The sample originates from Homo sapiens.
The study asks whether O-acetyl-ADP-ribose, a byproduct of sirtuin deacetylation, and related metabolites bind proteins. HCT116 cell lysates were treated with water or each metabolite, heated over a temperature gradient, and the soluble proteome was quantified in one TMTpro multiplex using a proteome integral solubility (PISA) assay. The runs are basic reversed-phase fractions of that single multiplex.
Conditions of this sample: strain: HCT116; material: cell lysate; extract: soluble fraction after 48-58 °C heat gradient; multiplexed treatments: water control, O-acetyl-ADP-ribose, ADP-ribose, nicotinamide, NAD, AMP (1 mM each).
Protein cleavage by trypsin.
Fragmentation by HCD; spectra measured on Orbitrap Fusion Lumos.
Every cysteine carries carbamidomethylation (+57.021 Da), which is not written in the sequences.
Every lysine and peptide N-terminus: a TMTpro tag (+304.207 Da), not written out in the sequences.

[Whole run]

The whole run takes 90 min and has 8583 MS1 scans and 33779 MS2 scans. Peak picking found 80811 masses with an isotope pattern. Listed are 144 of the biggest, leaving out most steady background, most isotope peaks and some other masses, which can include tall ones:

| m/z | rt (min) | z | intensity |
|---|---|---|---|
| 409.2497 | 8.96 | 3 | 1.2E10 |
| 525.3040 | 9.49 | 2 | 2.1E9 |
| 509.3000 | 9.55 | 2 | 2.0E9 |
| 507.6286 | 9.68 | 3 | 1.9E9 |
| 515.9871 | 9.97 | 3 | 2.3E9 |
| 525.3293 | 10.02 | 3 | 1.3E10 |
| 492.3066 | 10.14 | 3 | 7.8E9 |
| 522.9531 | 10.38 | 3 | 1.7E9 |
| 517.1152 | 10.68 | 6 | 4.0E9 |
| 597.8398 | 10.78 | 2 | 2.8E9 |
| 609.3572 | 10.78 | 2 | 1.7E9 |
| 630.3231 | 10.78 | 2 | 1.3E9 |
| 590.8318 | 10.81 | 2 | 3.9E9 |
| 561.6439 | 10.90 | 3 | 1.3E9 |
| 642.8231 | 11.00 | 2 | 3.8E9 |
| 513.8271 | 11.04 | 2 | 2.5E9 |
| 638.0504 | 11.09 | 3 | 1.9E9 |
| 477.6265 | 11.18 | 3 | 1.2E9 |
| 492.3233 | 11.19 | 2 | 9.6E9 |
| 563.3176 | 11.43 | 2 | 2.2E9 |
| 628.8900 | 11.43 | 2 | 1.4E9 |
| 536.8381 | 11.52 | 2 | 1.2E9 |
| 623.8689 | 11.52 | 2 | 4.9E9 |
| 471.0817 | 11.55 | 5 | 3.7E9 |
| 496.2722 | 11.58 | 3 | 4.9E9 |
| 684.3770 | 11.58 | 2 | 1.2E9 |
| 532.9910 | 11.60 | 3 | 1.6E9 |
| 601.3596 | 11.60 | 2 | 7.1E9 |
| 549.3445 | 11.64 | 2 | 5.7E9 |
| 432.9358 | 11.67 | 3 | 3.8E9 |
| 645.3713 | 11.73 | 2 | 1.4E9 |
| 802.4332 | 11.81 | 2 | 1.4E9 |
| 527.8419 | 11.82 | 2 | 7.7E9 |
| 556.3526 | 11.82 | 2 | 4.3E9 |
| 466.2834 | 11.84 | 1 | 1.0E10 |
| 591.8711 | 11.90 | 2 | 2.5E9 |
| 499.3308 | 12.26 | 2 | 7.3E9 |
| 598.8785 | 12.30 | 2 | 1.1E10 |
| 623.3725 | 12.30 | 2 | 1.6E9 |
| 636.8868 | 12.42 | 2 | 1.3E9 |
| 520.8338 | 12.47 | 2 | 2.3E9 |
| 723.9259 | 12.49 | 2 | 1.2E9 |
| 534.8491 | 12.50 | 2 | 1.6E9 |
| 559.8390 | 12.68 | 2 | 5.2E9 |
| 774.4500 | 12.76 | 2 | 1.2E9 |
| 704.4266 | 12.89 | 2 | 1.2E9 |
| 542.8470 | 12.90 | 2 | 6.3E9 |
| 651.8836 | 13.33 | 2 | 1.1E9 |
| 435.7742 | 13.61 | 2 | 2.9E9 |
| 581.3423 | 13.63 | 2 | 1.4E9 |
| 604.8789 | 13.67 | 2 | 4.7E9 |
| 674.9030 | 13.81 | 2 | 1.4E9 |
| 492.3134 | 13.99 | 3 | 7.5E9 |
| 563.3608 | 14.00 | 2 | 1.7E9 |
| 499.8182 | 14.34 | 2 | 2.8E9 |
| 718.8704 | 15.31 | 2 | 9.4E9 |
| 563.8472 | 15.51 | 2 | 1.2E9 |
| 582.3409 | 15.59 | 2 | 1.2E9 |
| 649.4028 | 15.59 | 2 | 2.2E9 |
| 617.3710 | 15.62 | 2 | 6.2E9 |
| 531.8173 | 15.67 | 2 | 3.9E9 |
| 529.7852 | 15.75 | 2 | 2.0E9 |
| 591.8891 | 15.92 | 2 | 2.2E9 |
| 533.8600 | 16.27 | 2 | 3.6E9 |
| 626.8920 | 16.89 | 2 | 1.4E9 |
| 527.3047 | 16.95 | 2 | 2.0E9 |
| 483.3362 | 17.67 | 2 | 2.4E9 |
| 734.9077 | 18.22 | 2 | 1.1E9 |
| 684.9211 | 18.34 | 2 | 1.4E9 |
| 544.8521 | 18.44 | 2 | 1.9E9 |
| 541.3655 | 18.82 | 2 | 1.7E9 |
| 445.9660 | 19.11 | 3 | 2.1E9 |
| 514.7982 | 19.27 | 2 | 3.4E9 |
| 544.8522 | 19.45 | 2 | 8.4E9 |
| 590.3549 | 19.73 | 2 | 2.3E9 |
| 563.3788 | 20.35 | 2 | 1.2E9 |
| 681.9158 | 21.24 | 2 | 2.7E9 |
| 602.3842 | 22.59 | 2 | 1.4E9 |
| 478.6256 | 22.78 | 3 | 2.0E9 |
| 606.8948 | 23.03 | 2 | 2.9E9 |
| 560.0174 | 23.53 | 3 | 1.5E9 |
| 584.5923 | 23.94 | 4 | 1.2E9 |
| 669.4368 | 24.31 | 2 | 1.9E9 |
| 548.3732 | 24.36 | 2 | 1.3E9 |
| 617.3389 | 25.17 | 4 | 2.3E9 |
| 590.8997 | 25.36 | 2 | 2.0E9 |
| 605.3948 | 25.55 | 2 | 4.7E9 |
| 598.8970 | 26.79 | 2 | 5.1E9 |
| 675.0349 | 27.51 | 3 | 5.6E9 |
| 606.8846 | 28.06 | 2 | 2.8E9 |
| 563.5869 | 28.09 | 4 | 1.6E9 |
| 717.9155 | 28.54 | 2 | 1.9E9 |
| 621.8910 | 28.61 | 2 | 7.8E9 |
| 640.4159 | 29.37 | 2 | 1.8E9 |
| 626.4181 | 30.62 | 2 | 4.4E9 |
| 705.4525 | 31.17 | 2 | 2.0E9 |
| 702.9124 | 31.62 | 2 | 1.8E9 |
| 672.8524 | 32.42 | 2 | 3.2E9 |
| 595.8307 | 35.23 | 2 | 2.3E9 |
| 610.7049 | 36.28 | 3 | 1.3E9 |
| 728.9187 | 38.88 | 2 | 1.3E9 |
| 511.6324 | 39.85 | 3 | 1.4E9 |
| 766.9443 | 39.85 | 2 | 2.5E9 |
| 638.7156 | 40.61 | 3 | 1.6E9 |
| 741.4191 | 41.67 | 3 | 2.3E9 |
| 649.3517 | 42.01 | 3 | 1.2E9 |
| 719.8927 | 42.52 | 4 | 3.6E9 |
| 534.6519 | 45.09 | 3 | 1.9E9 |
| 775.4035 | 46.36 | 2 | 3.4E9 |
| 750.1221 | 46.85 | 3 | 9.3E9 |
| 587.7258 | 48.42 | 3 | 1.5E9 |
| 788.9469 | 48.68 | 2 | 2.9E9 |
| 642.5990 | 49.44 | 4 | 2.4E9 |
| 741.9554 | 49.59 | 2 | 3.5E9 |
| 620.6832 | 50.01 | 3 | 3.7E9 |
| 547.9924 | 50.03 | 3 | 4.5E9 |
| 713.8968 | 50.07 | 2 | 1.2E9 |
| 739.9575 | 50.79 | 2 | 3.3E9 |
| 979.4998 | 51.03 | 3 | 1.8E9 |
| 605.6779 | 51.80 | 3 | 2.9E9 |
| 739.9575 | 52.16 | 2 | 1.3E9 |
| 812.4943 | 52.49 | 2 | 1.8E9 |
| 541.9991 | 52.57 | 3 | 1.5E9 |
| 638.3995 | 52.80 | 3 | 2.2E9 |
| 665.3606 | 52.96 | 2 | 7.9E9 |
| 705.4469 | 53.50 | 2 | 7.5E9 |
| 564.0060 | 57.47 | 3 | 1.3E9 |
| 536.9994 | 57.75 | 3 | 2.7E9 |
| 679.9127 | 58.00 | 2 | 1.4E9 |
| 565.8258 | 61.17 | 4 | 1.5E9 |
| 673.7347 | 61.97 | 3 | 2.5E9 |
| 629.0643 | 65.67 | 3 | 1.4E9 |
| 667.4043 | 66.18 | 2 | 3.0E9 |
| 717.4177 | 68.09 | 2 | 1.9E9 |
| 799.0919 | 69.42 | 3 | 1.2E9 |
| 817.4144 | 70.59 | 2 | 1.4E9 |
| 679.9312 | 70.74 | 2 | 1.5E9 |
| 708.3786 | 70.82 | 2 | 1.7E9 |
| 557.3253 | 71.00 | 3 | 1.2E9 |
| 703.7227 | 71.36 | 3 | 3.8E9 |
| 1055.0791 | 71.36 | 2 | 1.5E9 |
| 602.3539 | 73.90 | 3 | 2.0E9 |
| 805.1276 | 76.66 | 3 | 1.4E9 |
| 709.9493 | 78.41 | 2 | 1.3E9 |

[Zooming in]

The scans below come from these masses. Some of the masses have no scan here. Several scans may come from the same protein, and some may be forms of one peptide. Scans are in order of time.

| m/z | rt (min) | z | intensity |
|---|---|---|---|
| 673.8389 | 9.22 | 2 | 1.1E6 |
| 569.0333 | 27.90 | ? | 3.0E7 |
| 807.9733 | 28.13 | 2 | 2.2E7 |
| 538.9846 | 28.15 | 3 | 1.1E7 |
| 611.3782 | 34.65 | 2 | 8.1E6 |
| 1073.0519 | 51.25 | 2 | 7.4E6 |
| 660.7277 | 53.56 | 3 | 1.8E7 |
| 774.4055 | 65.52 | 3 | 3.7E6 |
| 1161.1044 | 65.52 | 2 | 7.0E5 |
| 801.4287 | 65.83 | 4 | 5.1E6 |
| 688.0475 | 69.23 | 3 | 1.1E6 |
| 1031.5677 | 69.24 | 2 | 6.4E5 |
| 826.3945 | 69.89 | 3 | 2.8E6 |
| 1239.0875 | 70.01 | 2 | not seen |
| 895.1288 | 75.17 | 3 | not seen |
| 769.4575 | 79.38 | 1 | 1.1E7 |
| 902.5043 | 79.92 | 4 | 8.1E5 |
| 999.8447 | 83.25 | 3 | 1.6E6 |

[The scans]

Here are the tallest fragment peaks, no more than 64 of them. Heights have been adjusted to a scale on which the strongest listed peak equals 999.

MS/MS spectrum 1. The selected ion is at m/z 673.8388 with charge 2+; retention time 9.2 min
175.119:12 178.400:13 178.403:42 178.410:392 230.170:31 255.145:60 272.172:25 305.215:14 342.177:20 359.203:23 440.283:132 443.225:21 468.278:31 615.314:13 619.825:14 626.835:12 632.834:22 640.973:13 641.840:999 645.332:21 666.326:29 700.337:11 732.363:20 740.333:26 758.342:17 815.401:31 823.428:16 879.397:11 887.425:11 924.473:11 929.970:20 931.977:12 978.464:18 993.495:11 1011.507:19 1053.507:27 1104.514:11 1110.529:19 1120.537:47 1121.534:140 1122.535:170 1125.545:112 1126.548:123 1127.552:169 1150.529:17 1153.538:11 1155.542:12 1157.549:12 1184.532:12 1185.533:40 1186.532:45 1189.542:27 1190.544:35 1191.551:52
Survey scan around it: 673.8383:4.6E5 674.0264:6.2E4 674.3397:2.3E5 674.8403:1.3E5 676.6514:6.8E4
Matched peaks:
175.119: y(1) +R
272.172: y(2) +P
359.203: y(3) +S
645.332: y(6) +GQT
732.363: y(7) +S
879.397: y(8) +M(ox)
468.278: b(1) +Y
615.314: b(2) +M(ox)
887.425: b(5) +SGQ
255.145: y(2)-NH3
342.177: y(3)-NH3
443.225: y(4)-NH3
815.401: y(8)-CH4SO
823.428: b(5)-CH4SO
924.473: b(6)-CH4SO
1011.507: b(7)-CH4SO
440.283: a(1)
641.840: p-CH4SO²⁺
305.215: intact tag
What it could be:
* YM(ox)SGQTSPR [strong, 90%]
Source protein: Rab5 GDP/GTP exchange factor (RABGEF1, Q9UJ41)

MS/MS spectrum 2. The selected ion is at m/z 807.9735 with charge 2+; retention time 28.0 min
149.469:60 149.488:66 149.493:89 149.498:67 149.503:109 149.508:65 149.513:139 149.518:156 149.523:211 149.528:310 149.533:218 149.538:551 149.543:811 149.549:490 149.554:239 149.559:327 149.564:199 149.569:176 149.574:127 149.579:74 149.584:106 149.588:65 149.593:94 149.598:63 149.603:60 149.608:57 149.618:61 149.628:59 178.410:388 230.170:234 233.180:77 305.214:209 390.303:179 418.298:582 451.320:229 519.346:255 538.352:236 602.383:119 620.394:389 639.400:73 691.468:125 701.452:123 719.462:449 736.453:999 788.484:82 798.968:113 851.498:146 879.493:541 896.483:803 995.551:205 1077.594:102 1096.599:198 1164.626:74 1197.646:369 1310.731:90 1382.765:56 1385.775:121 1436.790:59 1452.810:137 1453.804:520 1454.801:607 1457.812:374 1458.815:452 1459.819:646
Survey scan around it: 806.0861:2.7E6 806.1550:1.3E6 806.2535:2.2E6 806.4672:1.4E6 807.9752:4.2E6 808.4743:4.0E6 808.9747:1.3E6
Matched peaks:
451.320: y(1) +K
538.352: y(2) +S
639.400: y(3) +T
736.453: y(4) +P
896.483: y(5) +C
995.551: y(6) +V
1096.599: y(7) +T
1197.646: y(8) +T
418.298: b(1) +L
519.346: b(2) +T
620.394: b(3) +T
719.462: b(4) +V
879.493: b(5) +C
1077.594: b(7) +PT
1164.626: b(8) +S
602.383: b(3)-H2O
701.452: b(4)-H2O
390.303: a(1)
691.468: a(4)
851.498: a(5)
798.968: p-H2O²⁺
305.214: intact tag
What it could be:
* LTTVCPTSK [very strong, 99%]
Source protein: Proto-oncogene tyrosine-protein kinase Src (SRC, P12931)

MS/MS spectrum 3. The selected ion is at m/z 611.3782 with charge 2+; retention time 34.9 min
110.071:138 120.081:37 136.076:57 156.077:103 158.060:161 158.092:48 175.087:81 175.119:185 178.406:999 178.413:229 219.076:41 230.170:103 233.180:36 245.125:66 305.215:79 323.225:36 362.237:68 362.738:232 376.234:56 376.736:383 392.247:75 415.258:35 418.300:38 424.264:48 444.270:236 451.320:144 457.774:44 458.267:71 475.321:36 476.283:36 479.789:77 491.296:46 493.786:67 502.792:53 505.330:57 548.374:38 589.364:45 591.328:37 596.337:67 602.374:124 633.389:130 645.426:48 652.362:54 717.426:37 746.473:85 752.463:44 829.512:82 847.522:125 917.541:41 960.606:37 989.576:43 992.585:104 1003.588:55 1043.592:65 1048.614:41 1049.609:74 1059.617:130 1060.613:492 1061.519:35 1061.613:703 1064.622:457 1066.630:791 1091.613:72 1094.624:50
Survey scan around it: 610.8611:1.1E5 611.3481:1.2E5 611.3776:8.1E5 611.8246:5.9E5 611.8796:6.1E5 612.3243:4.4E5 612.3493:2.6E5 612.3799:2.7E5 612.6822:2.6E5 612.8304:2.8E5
Matched peaks:
175.119: y(1) +R
476.283: y(4) +TIS
589.364: y(5) +L
717.426: y(6) +Q
392.247: b(1) +S
505.330: b(2) +L
633.389: b(3) +Q
746.473: b(4) +L
847.522: b(5) +T
960.606: b(6) +I
158.092: y(1)-NH3
245.125: y(2)-NH3
458.267: y(4)-H2O
829.512: b(5)-H2O
602.374: p-H2O²⁺
305.215: intact tag
What it could be:
* SLQLTISR [strong, 90%]
Source protein: Inositol polyphosphate 1-phosphatase (INPP1, P49441)

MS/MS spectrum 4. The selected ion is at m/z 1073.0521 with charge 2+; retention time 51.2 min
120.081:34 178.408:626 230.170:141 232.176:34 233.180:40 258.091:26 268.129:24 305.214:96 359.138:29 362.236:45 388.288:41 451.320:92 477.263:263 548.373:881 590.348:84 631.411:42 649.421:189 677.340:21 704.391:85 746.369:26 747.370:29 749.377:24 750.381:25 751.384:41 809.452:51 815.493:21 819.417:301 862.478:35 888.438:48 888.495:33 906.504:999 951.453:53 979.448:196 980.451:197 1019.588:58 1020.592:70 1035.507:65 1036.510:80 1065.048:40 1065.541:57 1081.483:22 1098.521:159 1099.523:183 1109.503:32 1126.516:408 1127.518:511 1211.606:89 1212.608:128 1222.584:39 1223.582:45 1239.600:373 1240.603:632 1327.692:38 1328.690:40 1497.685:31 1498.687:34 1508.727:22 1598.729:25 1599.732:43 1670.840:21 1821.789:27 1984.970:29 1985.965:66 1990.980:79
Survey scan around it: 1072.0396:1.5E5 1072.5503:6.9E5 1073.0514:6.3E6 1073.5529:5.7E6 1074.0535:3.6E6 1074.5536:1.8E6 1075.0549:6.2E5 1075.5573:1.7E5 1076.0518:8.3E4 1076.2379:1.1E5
Matched peaks:
451.320: y(1) +K
548.373: y(2) +P
649.421: y(3) +T
809.452: y(4) +C
906.504: y(5) +P
1019.588: y(6) +I
362.236: b(1) +G
477.263: b(2) +D
590.348: b(3) +L
704.391: b(4) +N
819.417: b(5) +D
979.448: b(6) +C
1126.516: b(7) +F
1239.600: b(8) +I
631.411: y(3)-H2O
888.495: y(5)-H2O
1222.584: b(8)-NH3
951.453: a(6)
1098.521: a(7)
1211.606: a(8)
258.091: int(PC)
359.138: int(PCT)
120.081: immonium F
305.214: intact tag
980.451: b(6) iso1
1020.592: y(6) iso1
1099.523: a(7) iso1
1127.518: b(7) iso1
1212.608: a(8) iso1
1223.582: b(8)-NH3 iso1
What it could be:
* GDLNDCFIPCTPK [very strong, 99%]
Source protein: C-1-tetrahydrofolate synthase, cytoplasmic (MTHFD1, P11586)

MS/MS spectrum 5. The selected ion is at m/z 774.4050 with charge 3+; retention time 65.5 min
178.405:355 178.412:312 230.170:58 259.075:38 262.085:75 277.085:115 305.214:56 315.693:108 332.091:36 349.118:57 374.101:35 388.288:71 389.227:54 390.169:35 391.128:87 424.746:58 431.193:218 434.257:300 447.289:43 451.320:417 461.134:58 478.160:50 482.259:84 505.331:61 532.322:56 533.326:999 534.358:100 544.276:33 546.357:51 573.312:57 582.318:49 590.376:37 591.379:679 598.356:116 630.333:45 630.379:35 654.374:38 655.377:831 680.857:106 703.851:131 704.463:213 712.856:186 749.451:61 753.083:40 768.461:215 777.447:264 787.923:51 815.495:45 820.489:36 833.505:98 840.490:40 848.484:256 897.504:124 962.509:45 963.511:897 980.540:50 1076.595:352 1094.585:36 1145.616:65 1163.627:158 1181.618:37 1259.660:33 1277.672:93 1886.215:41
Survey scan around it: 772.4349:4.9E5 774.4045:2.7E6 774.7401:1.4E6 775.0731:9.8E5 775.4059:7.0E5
Matched peaks:
451.320: y(1) +K
598.356: y(2) +M(ox)
655.377: y(3) +G
768.461: y(4) +I
897.504: y(5) +E
434.257: b(1) +E
533.326: b(2) +V
630.379: b(3) +P
777.447: b(4) +F
848.484: b(5) +A
963.511: b(6) +D
1076.595: b(7) +L
1163.627: b(8) +S
1277.672: b(9) +N
534.358: y(2)-CH4SO
591.379: y(3)-CH4SO
704.463: y(4)-CH4SO
833.505: y(5)-CH4SO
980.540: y(6)-CH4SO
1094.585: y(7)-CH4SO
1181.618: y(8)-CH4SO
1145.616: b(8)-H2O
1259.660: b(9)-H2O
505.331: a(2)
749.451: a(4)
820.489: a(5)
259.075: int(M(ox)E-H2O)
262.085: int(NM(ox))
277.085: int(M(ox)E)
349.118: int(SNM(ox))
390.169: int(M(ox)EI)
391.128: int(NM(ox)E)
431.193: int(PFAD)
478.160: int(SNM(ox)E)
544.276: int(PFADL)
305.214: intact tag
What it could be:
* EVPFADLSNM(ox)EIGM(ox)K [very strong, 99%]
Source protein: Scaffold protein ILK (ILK, Q13418)

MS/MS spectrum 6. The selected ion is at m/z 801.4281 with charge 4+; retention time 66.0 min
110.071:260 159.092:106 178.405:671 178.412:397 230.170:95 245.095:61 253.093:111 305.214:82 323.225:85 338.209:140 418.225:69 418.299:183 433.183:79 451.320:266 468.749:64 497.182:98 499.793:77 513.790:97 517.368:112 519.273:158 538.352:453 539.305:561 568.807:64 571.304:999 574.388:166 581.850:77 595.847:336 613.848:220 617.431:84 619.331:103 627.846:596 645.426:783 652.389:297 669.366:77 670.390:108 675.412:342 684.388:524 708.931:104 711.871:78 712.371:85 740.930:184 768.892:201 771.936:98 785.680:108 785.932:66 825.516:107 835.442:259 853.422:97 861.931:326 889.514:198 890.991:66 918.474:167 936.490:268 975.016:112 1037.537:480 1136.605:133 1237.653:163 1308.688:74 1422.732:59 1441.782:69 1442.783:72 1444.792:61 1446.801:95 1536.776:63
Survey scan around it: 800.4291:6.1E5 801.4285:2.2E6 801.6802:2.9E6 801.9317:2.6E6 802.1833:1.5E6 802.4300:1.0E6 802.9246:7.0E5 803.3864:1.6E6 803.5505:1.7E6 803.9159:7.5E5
Matched peaks:
451.320: y(1) +K
538.352: y(2) +S
675.412: y(3) +H
338.209: y(3)²⁺
835.442: y(4) +C
418.225: y(4)²⁺
936.490: y(5) +T
468.749: y(5)²⁺
1037.537: y(6) +T
519.273: y(6)²⁺
1136.605: y(7) +V
568.807: y(7)²⁺
1237.653: y(8) +T
619.331: y(8)²⁺
1308.688: y(9) +A
1422.732: y(10) +N
711.871: y(10)²⁺
1536.776: y(11) +N
768.892: y(11)²⁺
861.931: y(12)²⁺ +W
918.474: y(13)²⁺ +L
975.016: y(14)²⁺ +L
418.299: b(1) +I
517.368: b(2) +V
574.388: b(3) +G
645.426: b(4) +A
889.514: b(6) +PM(ox)
513.790: b(7)²⁺ +H
571.304: b(8)²⁺ +D
627.846: b(9)²⁺ +L
684.388: b(10)²⁺ +L
740.930: b(11)²⁺ +L
890.991: b(13)²⁺ +WN
825.516: b(6)-CH4SO
617.431: a(4)
245.095: int(PM(ox))
253.093: int(HD)
497.182: int(PM(ox)HD)
110.071: immonium H
159.092: immonium W
305.214: intact tag
712.371: y(10)²⁺ iso1
What it could be:
* IVGAPM(ox)HDLLLWNNATVTTCHSK [very strong, 99%]
Source protein: C-1-tetrahydrofolate synthase, cytoplasmic (MTHFD1, P11586)

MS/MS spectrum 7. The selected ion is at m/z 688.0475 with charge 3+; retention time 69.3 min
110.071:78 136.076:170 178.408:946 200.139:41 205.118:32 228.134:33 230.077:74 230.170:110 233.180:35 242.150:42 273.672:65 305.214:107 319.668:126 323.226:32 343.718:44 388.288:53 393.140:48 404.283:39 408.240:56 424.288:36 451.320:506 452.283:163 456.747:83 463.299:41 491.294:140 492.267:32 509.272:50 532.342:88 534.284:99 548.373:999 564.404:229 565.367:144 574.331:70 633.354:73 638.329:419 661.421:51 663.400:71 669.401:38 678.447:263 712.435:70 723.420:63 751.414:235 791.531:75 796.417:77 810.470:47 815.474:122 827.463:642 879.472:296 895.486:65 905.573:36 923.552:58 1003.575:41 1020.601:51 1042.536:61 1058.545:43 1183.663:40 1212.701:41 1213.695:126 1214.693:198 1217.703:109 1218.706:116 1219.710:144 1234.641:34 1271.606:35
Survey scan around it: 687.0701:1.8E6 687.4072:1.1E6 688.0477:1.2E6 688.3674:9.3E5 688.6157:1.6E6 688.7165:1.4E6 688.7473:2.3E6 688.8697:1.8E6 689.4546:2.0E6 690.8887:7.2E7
Matched peaks:
451.320: y(1) +K
564.404: y(2) +L
678.447: y(3) +N
791.531: y(4) +L
905.573: y(5) +N
1020.601: y(6) +N(deam)
1183.663: y(7) +Y
491.294: b(1) +W
638.329: b(2) +M(ox)
751.414: b(3) +I
879.472: b(4) +Q
1042.536: b(5) +Y
1271.606: b(7) +N(deam)N
661.421: y(3)-NH3
1003.575: y(6)-NH3
574.331: b(2)-CH4SO
815.474: b(4)-CH4SO
463.299: a(1)
723.420: a(3)
393.140: int(YN(deam)N)
136.076: immonium Y
305.214: intact tag
What it could be:
* WM(ox)IQYN(deam)NLNLK [strong, 85%]
* WM(ox)IQYNN(deam)LNLK [very weak, 10%]
These differ only in where the modification sits.
Source protein: C-1-tetrahydrofolate synthase, cytoplasmic (MTHFD1, P11586)

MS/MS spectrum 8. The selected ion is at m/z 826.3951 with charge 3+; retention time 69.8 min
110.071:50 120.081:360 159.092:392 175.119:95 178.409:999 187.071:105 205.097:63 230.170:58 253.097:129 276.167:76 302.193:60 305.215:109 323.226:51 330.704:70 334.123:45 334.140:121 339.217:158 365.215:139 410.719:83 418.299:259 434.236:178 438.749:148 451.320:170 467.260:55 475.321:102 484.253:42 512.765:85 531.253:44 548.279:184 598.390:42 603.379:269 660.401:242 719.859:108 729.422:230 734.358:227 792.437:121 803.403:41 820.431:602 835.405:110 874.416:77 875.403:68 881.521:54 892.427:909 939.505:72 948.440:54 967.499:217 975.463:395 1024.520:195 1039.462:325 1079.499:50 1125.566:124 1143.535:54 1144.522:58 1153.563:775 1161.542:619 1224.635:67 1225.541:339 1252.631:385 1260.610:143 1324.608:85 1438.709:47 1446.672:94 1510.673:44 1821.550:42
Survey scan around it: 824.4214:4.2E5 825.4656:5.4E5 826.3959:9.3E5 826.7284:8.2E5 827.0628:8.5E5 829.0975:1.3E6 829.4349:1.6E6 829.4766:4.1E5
Matched peaks:
175.119: y(1) +R
276.167: y(2) +T
434.236: y(4) +GT
548.279: y(5) +N
734.358: y(6) +W
835.405: y(7) +T
892.427: y(8) +G
1039.462: y(9) +M(ox)
1225.541: y(10) +W
1324.608: y(11) +V
1510.673: y(13) +GE
418.299: b(1) +L
475.321: b(2) +G
603.379: b(3) +Q
660.401: b(4) +G
820.431: b(5) +C
967.499: b(6) +F
1024.520: b(7) +G
1153.563: b(8) +E
1252.631: b(9) +V
1438.709: b(10) +W
531.253: y(5)-NH3
874.416: y(8)-H2O
875.403: y(8)-NH3
975.463: y(9)-CH4SO
1161.542: y(10)-CH4SO
1260.610: y(11)-CH4SO
1446.672: y(13)-CH4SO
803.403: b(5)-NH3
792.437: a(5)
939.505: a(6)
1125.566: a(8)
1224.635: a(9)
187.071: int(GE)
205.097: int(FG)
334.123: int(WM(ox))
334.140: int(FGE)
120.081: immonium F
159.092: immonium W
305.215: intact tag
What it could be:
* LGQGCFGEVWM(ox)GTWNGTTR [very strong, 99%]
Source protein: Proto-oncogene tyrosine-protein kinase Src (SRC, P12931)

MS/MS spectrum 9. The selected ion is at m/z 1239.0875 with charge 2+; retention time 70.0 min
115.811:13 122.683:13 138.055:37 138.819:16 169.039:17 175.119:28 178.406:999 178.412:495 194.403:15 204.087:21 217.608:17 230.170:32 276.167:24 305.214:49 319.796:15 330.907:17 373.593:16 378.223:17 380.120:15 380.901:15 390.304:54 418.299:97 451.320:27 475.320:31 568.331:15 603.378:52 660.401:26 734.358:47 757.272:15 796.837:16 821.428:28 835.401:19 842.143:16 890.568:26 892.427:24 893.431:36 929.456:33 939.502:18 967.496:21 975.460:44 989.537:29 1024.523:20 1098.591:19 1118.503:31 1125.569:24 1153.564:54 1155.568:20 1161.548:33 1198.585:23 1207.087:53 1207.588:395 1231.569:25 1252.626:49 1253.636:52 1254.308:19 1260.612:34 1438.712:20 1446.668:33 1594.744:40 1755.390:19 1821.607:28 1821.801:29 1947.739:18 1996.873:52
The same neutral mass as scan 8, at another charge and at about the same time. Recurring here: scan 8's b(8), b(9), b(10), y(1), y(2), y(6), y(7) and y(8).
Matched peaks:
175.119: y(1) +R
276.167: y(2) +T
734.358: y(6)
835.401: y(7) +T
892.427: y(8) +G
418.299: b(1) +L
475.320: b(2) +G
603.378: b(3) +Q
660.401: b(4) +G
967.496: b(6) +CF
1024.523: b(7) +G
1153.564: b(8) +E
1252.626: b(9) +V
1438.712: b(10) +W
975.460: y(9)-CH4SO
1161.548: y(10)-CH4SO
1260.612: y(11)-CH4SO
1446.668: y(13)-CH4SO
390.304: a(1)
939.502: a(6)
1125.569: a(8)
1207.087: p-CH4SO²⁺
305.214: intact tag
1253.636: b(9) iso1
What it could be:
* LGQGCFGEVWM(ox)GTWNGTTR [very strong, 99%]
Source protein: Proto-oncogene tyrosine-protein kinase Src (SRC, P12931)

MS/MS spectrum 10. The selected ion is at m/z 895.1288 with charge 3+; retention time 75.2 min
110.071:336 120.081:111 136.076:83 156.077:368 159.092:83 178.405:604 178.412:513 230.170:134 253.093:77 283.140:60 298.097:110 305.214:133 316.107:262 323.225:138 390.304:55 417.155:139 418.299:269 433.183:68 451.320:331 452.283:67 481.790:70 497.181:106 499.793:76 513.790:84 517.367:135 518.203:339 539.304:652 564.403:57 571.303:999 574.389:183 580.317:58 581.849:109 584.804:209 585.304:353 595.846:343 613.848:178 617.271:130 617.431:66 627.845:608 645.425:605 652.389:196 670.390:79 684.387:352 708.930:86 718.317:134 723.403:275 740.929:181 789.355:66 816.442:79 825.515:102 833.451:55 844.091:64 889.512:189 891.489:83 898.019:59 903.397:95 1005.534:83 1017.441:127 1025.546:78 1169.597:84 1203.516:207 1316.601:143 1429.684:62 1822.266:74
Relative to scan 6, this peptide measures about 519.32 Da lighter. Shared peaks include scan 6's b(3), b(4), b(6), b(7)²⁺, b(8)²⁺, b(9)²⁺, b(10)²⁺ and b(11)²⁺. Moved by the same mass: scan 6's y(8) to 718.317 (y(6) here), y(9) to 789.355 (y(7) here), y(10) to 903.397 (y(8) here), y(11) to 1017.441 (y(9) here).
Matched peaks:
156.077: y(1) +H
316.107: y(2) +C
417.155: y(3) +T
518.203: y(4) +T
617.271: y(5) +V
718.317: y(6) +T
789.355: y(7) +A
903.397: y(8) +N
1017.441: y(9) +N
1203.516: y(10) +W
1316.601: y(11) +L
1429.684: y(12) +L
418.299: b(1) +I
517.367: b(2) +V
574.389: b(3) +G
645.425: b(4) +A
889.512: b(6) +PM(ox)
513.790: b(7)²⁺ +H
571.303: b(8)²⁺ +D
627.845: b(9)²⁺ +L
684.387: b(10)²⁺ +L
740.929: b(11)²⁺ +L
298.097: y(2)-H2O
825.515: b(6)-CH4SO
1025.546: b(16)-NH3²⁺
390.304: a(1)
617.431: a(4)
253.093: int(HD)
497.181: int(PM(ox)HD)
110.071: immonium H
159.092: immonium W
305.214: intact tag
What it could be:
* IVGAPM(ox)HDLLLWNNATVTTCH [strong, 95%]
Source protein: C-1-tetrahydrofolate synthase, cytoplasmic (MTHFD1, P11586)

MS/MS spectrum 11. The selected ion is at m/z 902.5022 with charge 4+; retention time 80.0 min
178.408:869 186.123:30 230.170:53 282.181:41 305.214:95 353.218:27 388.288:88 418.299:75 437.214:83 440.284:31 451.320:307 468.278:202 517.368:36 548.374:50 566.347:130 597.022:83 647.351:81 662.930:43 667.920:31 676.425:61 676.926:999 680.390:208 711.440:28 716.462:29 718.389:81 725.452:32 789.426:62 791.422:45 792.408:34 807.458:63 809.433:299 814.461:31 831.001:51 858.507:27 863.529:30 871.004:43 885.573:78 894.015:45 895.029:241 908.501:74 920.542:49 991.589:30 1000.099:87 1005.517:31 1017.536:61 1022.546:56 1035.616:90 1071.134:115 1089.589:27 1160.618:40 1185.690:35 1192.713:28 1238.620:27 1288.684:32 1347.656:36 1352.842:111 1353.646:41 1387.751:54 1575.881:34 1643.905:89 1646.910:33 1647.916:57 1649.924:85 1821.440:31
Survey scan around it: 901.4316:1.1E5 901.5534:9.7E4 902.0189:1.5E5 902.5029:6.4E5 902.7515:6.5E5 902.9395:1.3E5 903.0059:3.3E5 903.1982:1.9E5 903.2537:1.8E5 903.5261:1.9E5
Matched peaks:
451.320: y(1) +K
566.347: y(2) +D
680.390: y(3) +N
809.433: y(4) +E
908.501: y(5) +V
1022.546: y(6) +N
1238.620: y(8) +SE
1353.646: y(9) +D
468.278: b(1) +Y
807.458: b(4) +PLE
920.542: b(5) +I
1352.842: b(6) +K
676.926: b(6)²⁺
725.452: b(7)²⁺ +P
831.001: b(9)²⁺ +PN
895.029: b(10)²⁺ +Q
1000.099: b(12)²⁺ +PL
1035.616: b(13)²⁺ +A
1071.134: b(14)²⁺ +A
791.422: y(4)-H2O
792.408: y(4)-NH3
1005.517: y(6)-NH3
667.920: b(6)-H2O²⁺
991.589: b(12)-NH3²⁺
440.284: a(1)
282.181: int(PLA)
353.218: int(PLAA)
437.214: int(PPNQ)
647.351: int(PPNQPL)
885.573: int(PLEIK)
305.214: intact tag
What it could be:
* YPLEIKPPNQPLAAIDSENVENDK [very strong, 99%]
Source protein: Rab5 GDP/GTP exchange factor (RABGEF1, Q9UJ41)

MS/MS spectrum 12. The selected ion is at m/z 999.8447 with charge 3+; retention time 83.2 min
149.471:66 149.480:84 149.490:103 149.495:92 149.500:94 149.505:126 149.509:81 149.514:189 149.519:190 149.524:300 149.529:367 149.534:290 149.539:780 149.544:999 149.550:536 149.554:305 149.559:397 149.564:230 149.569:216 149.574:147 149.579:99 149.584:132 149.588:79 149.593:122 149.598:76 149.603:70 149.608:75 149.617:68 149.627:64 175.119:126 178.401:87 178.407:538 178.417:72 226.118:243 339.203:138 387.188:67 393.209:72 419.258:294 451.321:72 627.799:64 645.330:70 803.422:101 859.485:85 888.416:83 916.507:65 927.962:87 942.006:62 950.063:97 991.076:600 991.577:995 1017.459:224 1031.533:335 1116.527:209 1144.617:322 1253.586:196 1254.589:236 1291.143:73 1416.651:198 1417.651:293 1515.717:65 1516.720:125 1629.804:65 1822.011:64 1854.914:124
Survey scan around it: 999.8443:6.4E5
Matched peaks:
175.119: y(1) +R
645.330: y(7)
888.416: y(9) +NE
1017.459: y(10) +E
1116.527: y(11) +V
1253.586: y(12) +H
1416.651: y(13) +Y
1515.717: y(14) +V
419.258: b(1) +N
803.422: b(5)
916.507: b(6) +L
1031.533: b(7) +D
1144.617: b(8) +L
1254.589: y(12) iso1
1417.651: y(13) iso1
What it could be:
* NPETGLDLPQLVYHVENEGAAGVDR [very strong, 99%]
Source protein: Inositol polyphosphate 1-phosphatase (INPP1, P49441)

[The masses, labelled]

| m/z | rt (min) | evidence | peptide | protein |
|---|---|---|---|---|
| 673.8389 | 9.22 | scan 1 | YM(ox)SGQTSPR | RABGEF1 |
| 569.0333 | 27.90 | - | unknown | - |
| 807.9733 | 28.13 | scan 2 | LTTVCPTSK | SRC |
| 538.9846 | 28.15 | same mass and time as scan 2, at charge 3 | LTTVCPTSK | SRC |
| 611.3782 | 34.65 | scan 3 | SLQLTISR | INPP1 |
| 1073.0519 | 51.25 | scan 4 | GDLNDCFIPCTPK | MTHFD1 |
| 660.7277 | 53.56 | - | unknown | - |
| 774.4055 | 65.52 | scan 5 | EVPFADLSNM(ox)EIGM(ox)K | ILK |
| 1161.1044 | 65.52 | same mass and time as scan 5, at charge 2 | EVPFADLSNM(ox)EIGM(ox)K | ILK |
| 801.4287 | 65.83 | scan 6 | IVGAPM(ox)HDLLLWNNATVTTCHSK | MTHFD1 |
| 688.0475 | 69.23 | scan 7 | WM(ox)IQYN(deam)NLNLK (site uncertain) | MTHFD1 |
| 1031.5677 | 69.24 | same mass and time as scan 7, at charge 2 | WM(ox)IQYN(deam)NLNLK (site uncertain) | MTHFD1 |
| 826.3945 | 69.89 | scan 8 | LGQGCFGEVWM(ox)GTWNGTTR | SRC |
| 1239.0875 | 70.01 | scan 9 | LGQGCFGEVWM(ox)GTWNGTTR | SRC |
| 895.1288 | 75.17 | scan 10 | IVGAPM(ox)HDLLLWNNATVTTCH | MTHFD1 |
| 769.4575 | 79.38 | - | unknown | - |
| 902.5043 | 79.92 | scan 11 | YPLEIKPPNQPLAAIDSENVENDK | RABGEF1 |
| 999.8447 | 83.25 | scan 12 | NPETGLDLPQLVYHVENEGAAGVDR | INPP1 |

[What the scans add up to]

- Scans 1 and 11: 2 peptides of Rab5 GDP/GTP exchange factor (RABGEF1, Q9UJ41). These scans cover residues 384-392 and 456-479 of its 491 residues.
- Scans 2, 8 and 9: 2 peptides of Proto-oncogene tyrosine-protein kinase Src (SRC, P12931). These scans cover residues 244-252 and 276-294 of its 536 residues.
- Scans 3 and 12: 2 peptides of Inositol polyphosphate 1-phosphatase (INPP1, P49441). These scans cover residues 232-239 and 341-365 of its 399 residues.
- Scans 4, 6, 7 and 10: 4 peptides of C-1-tetrahydrofolate synthase, cytoplasmic (MTHFD1, P11586). These scans cover residues 138-150, 176-198 and 303-313 of its 935 residues.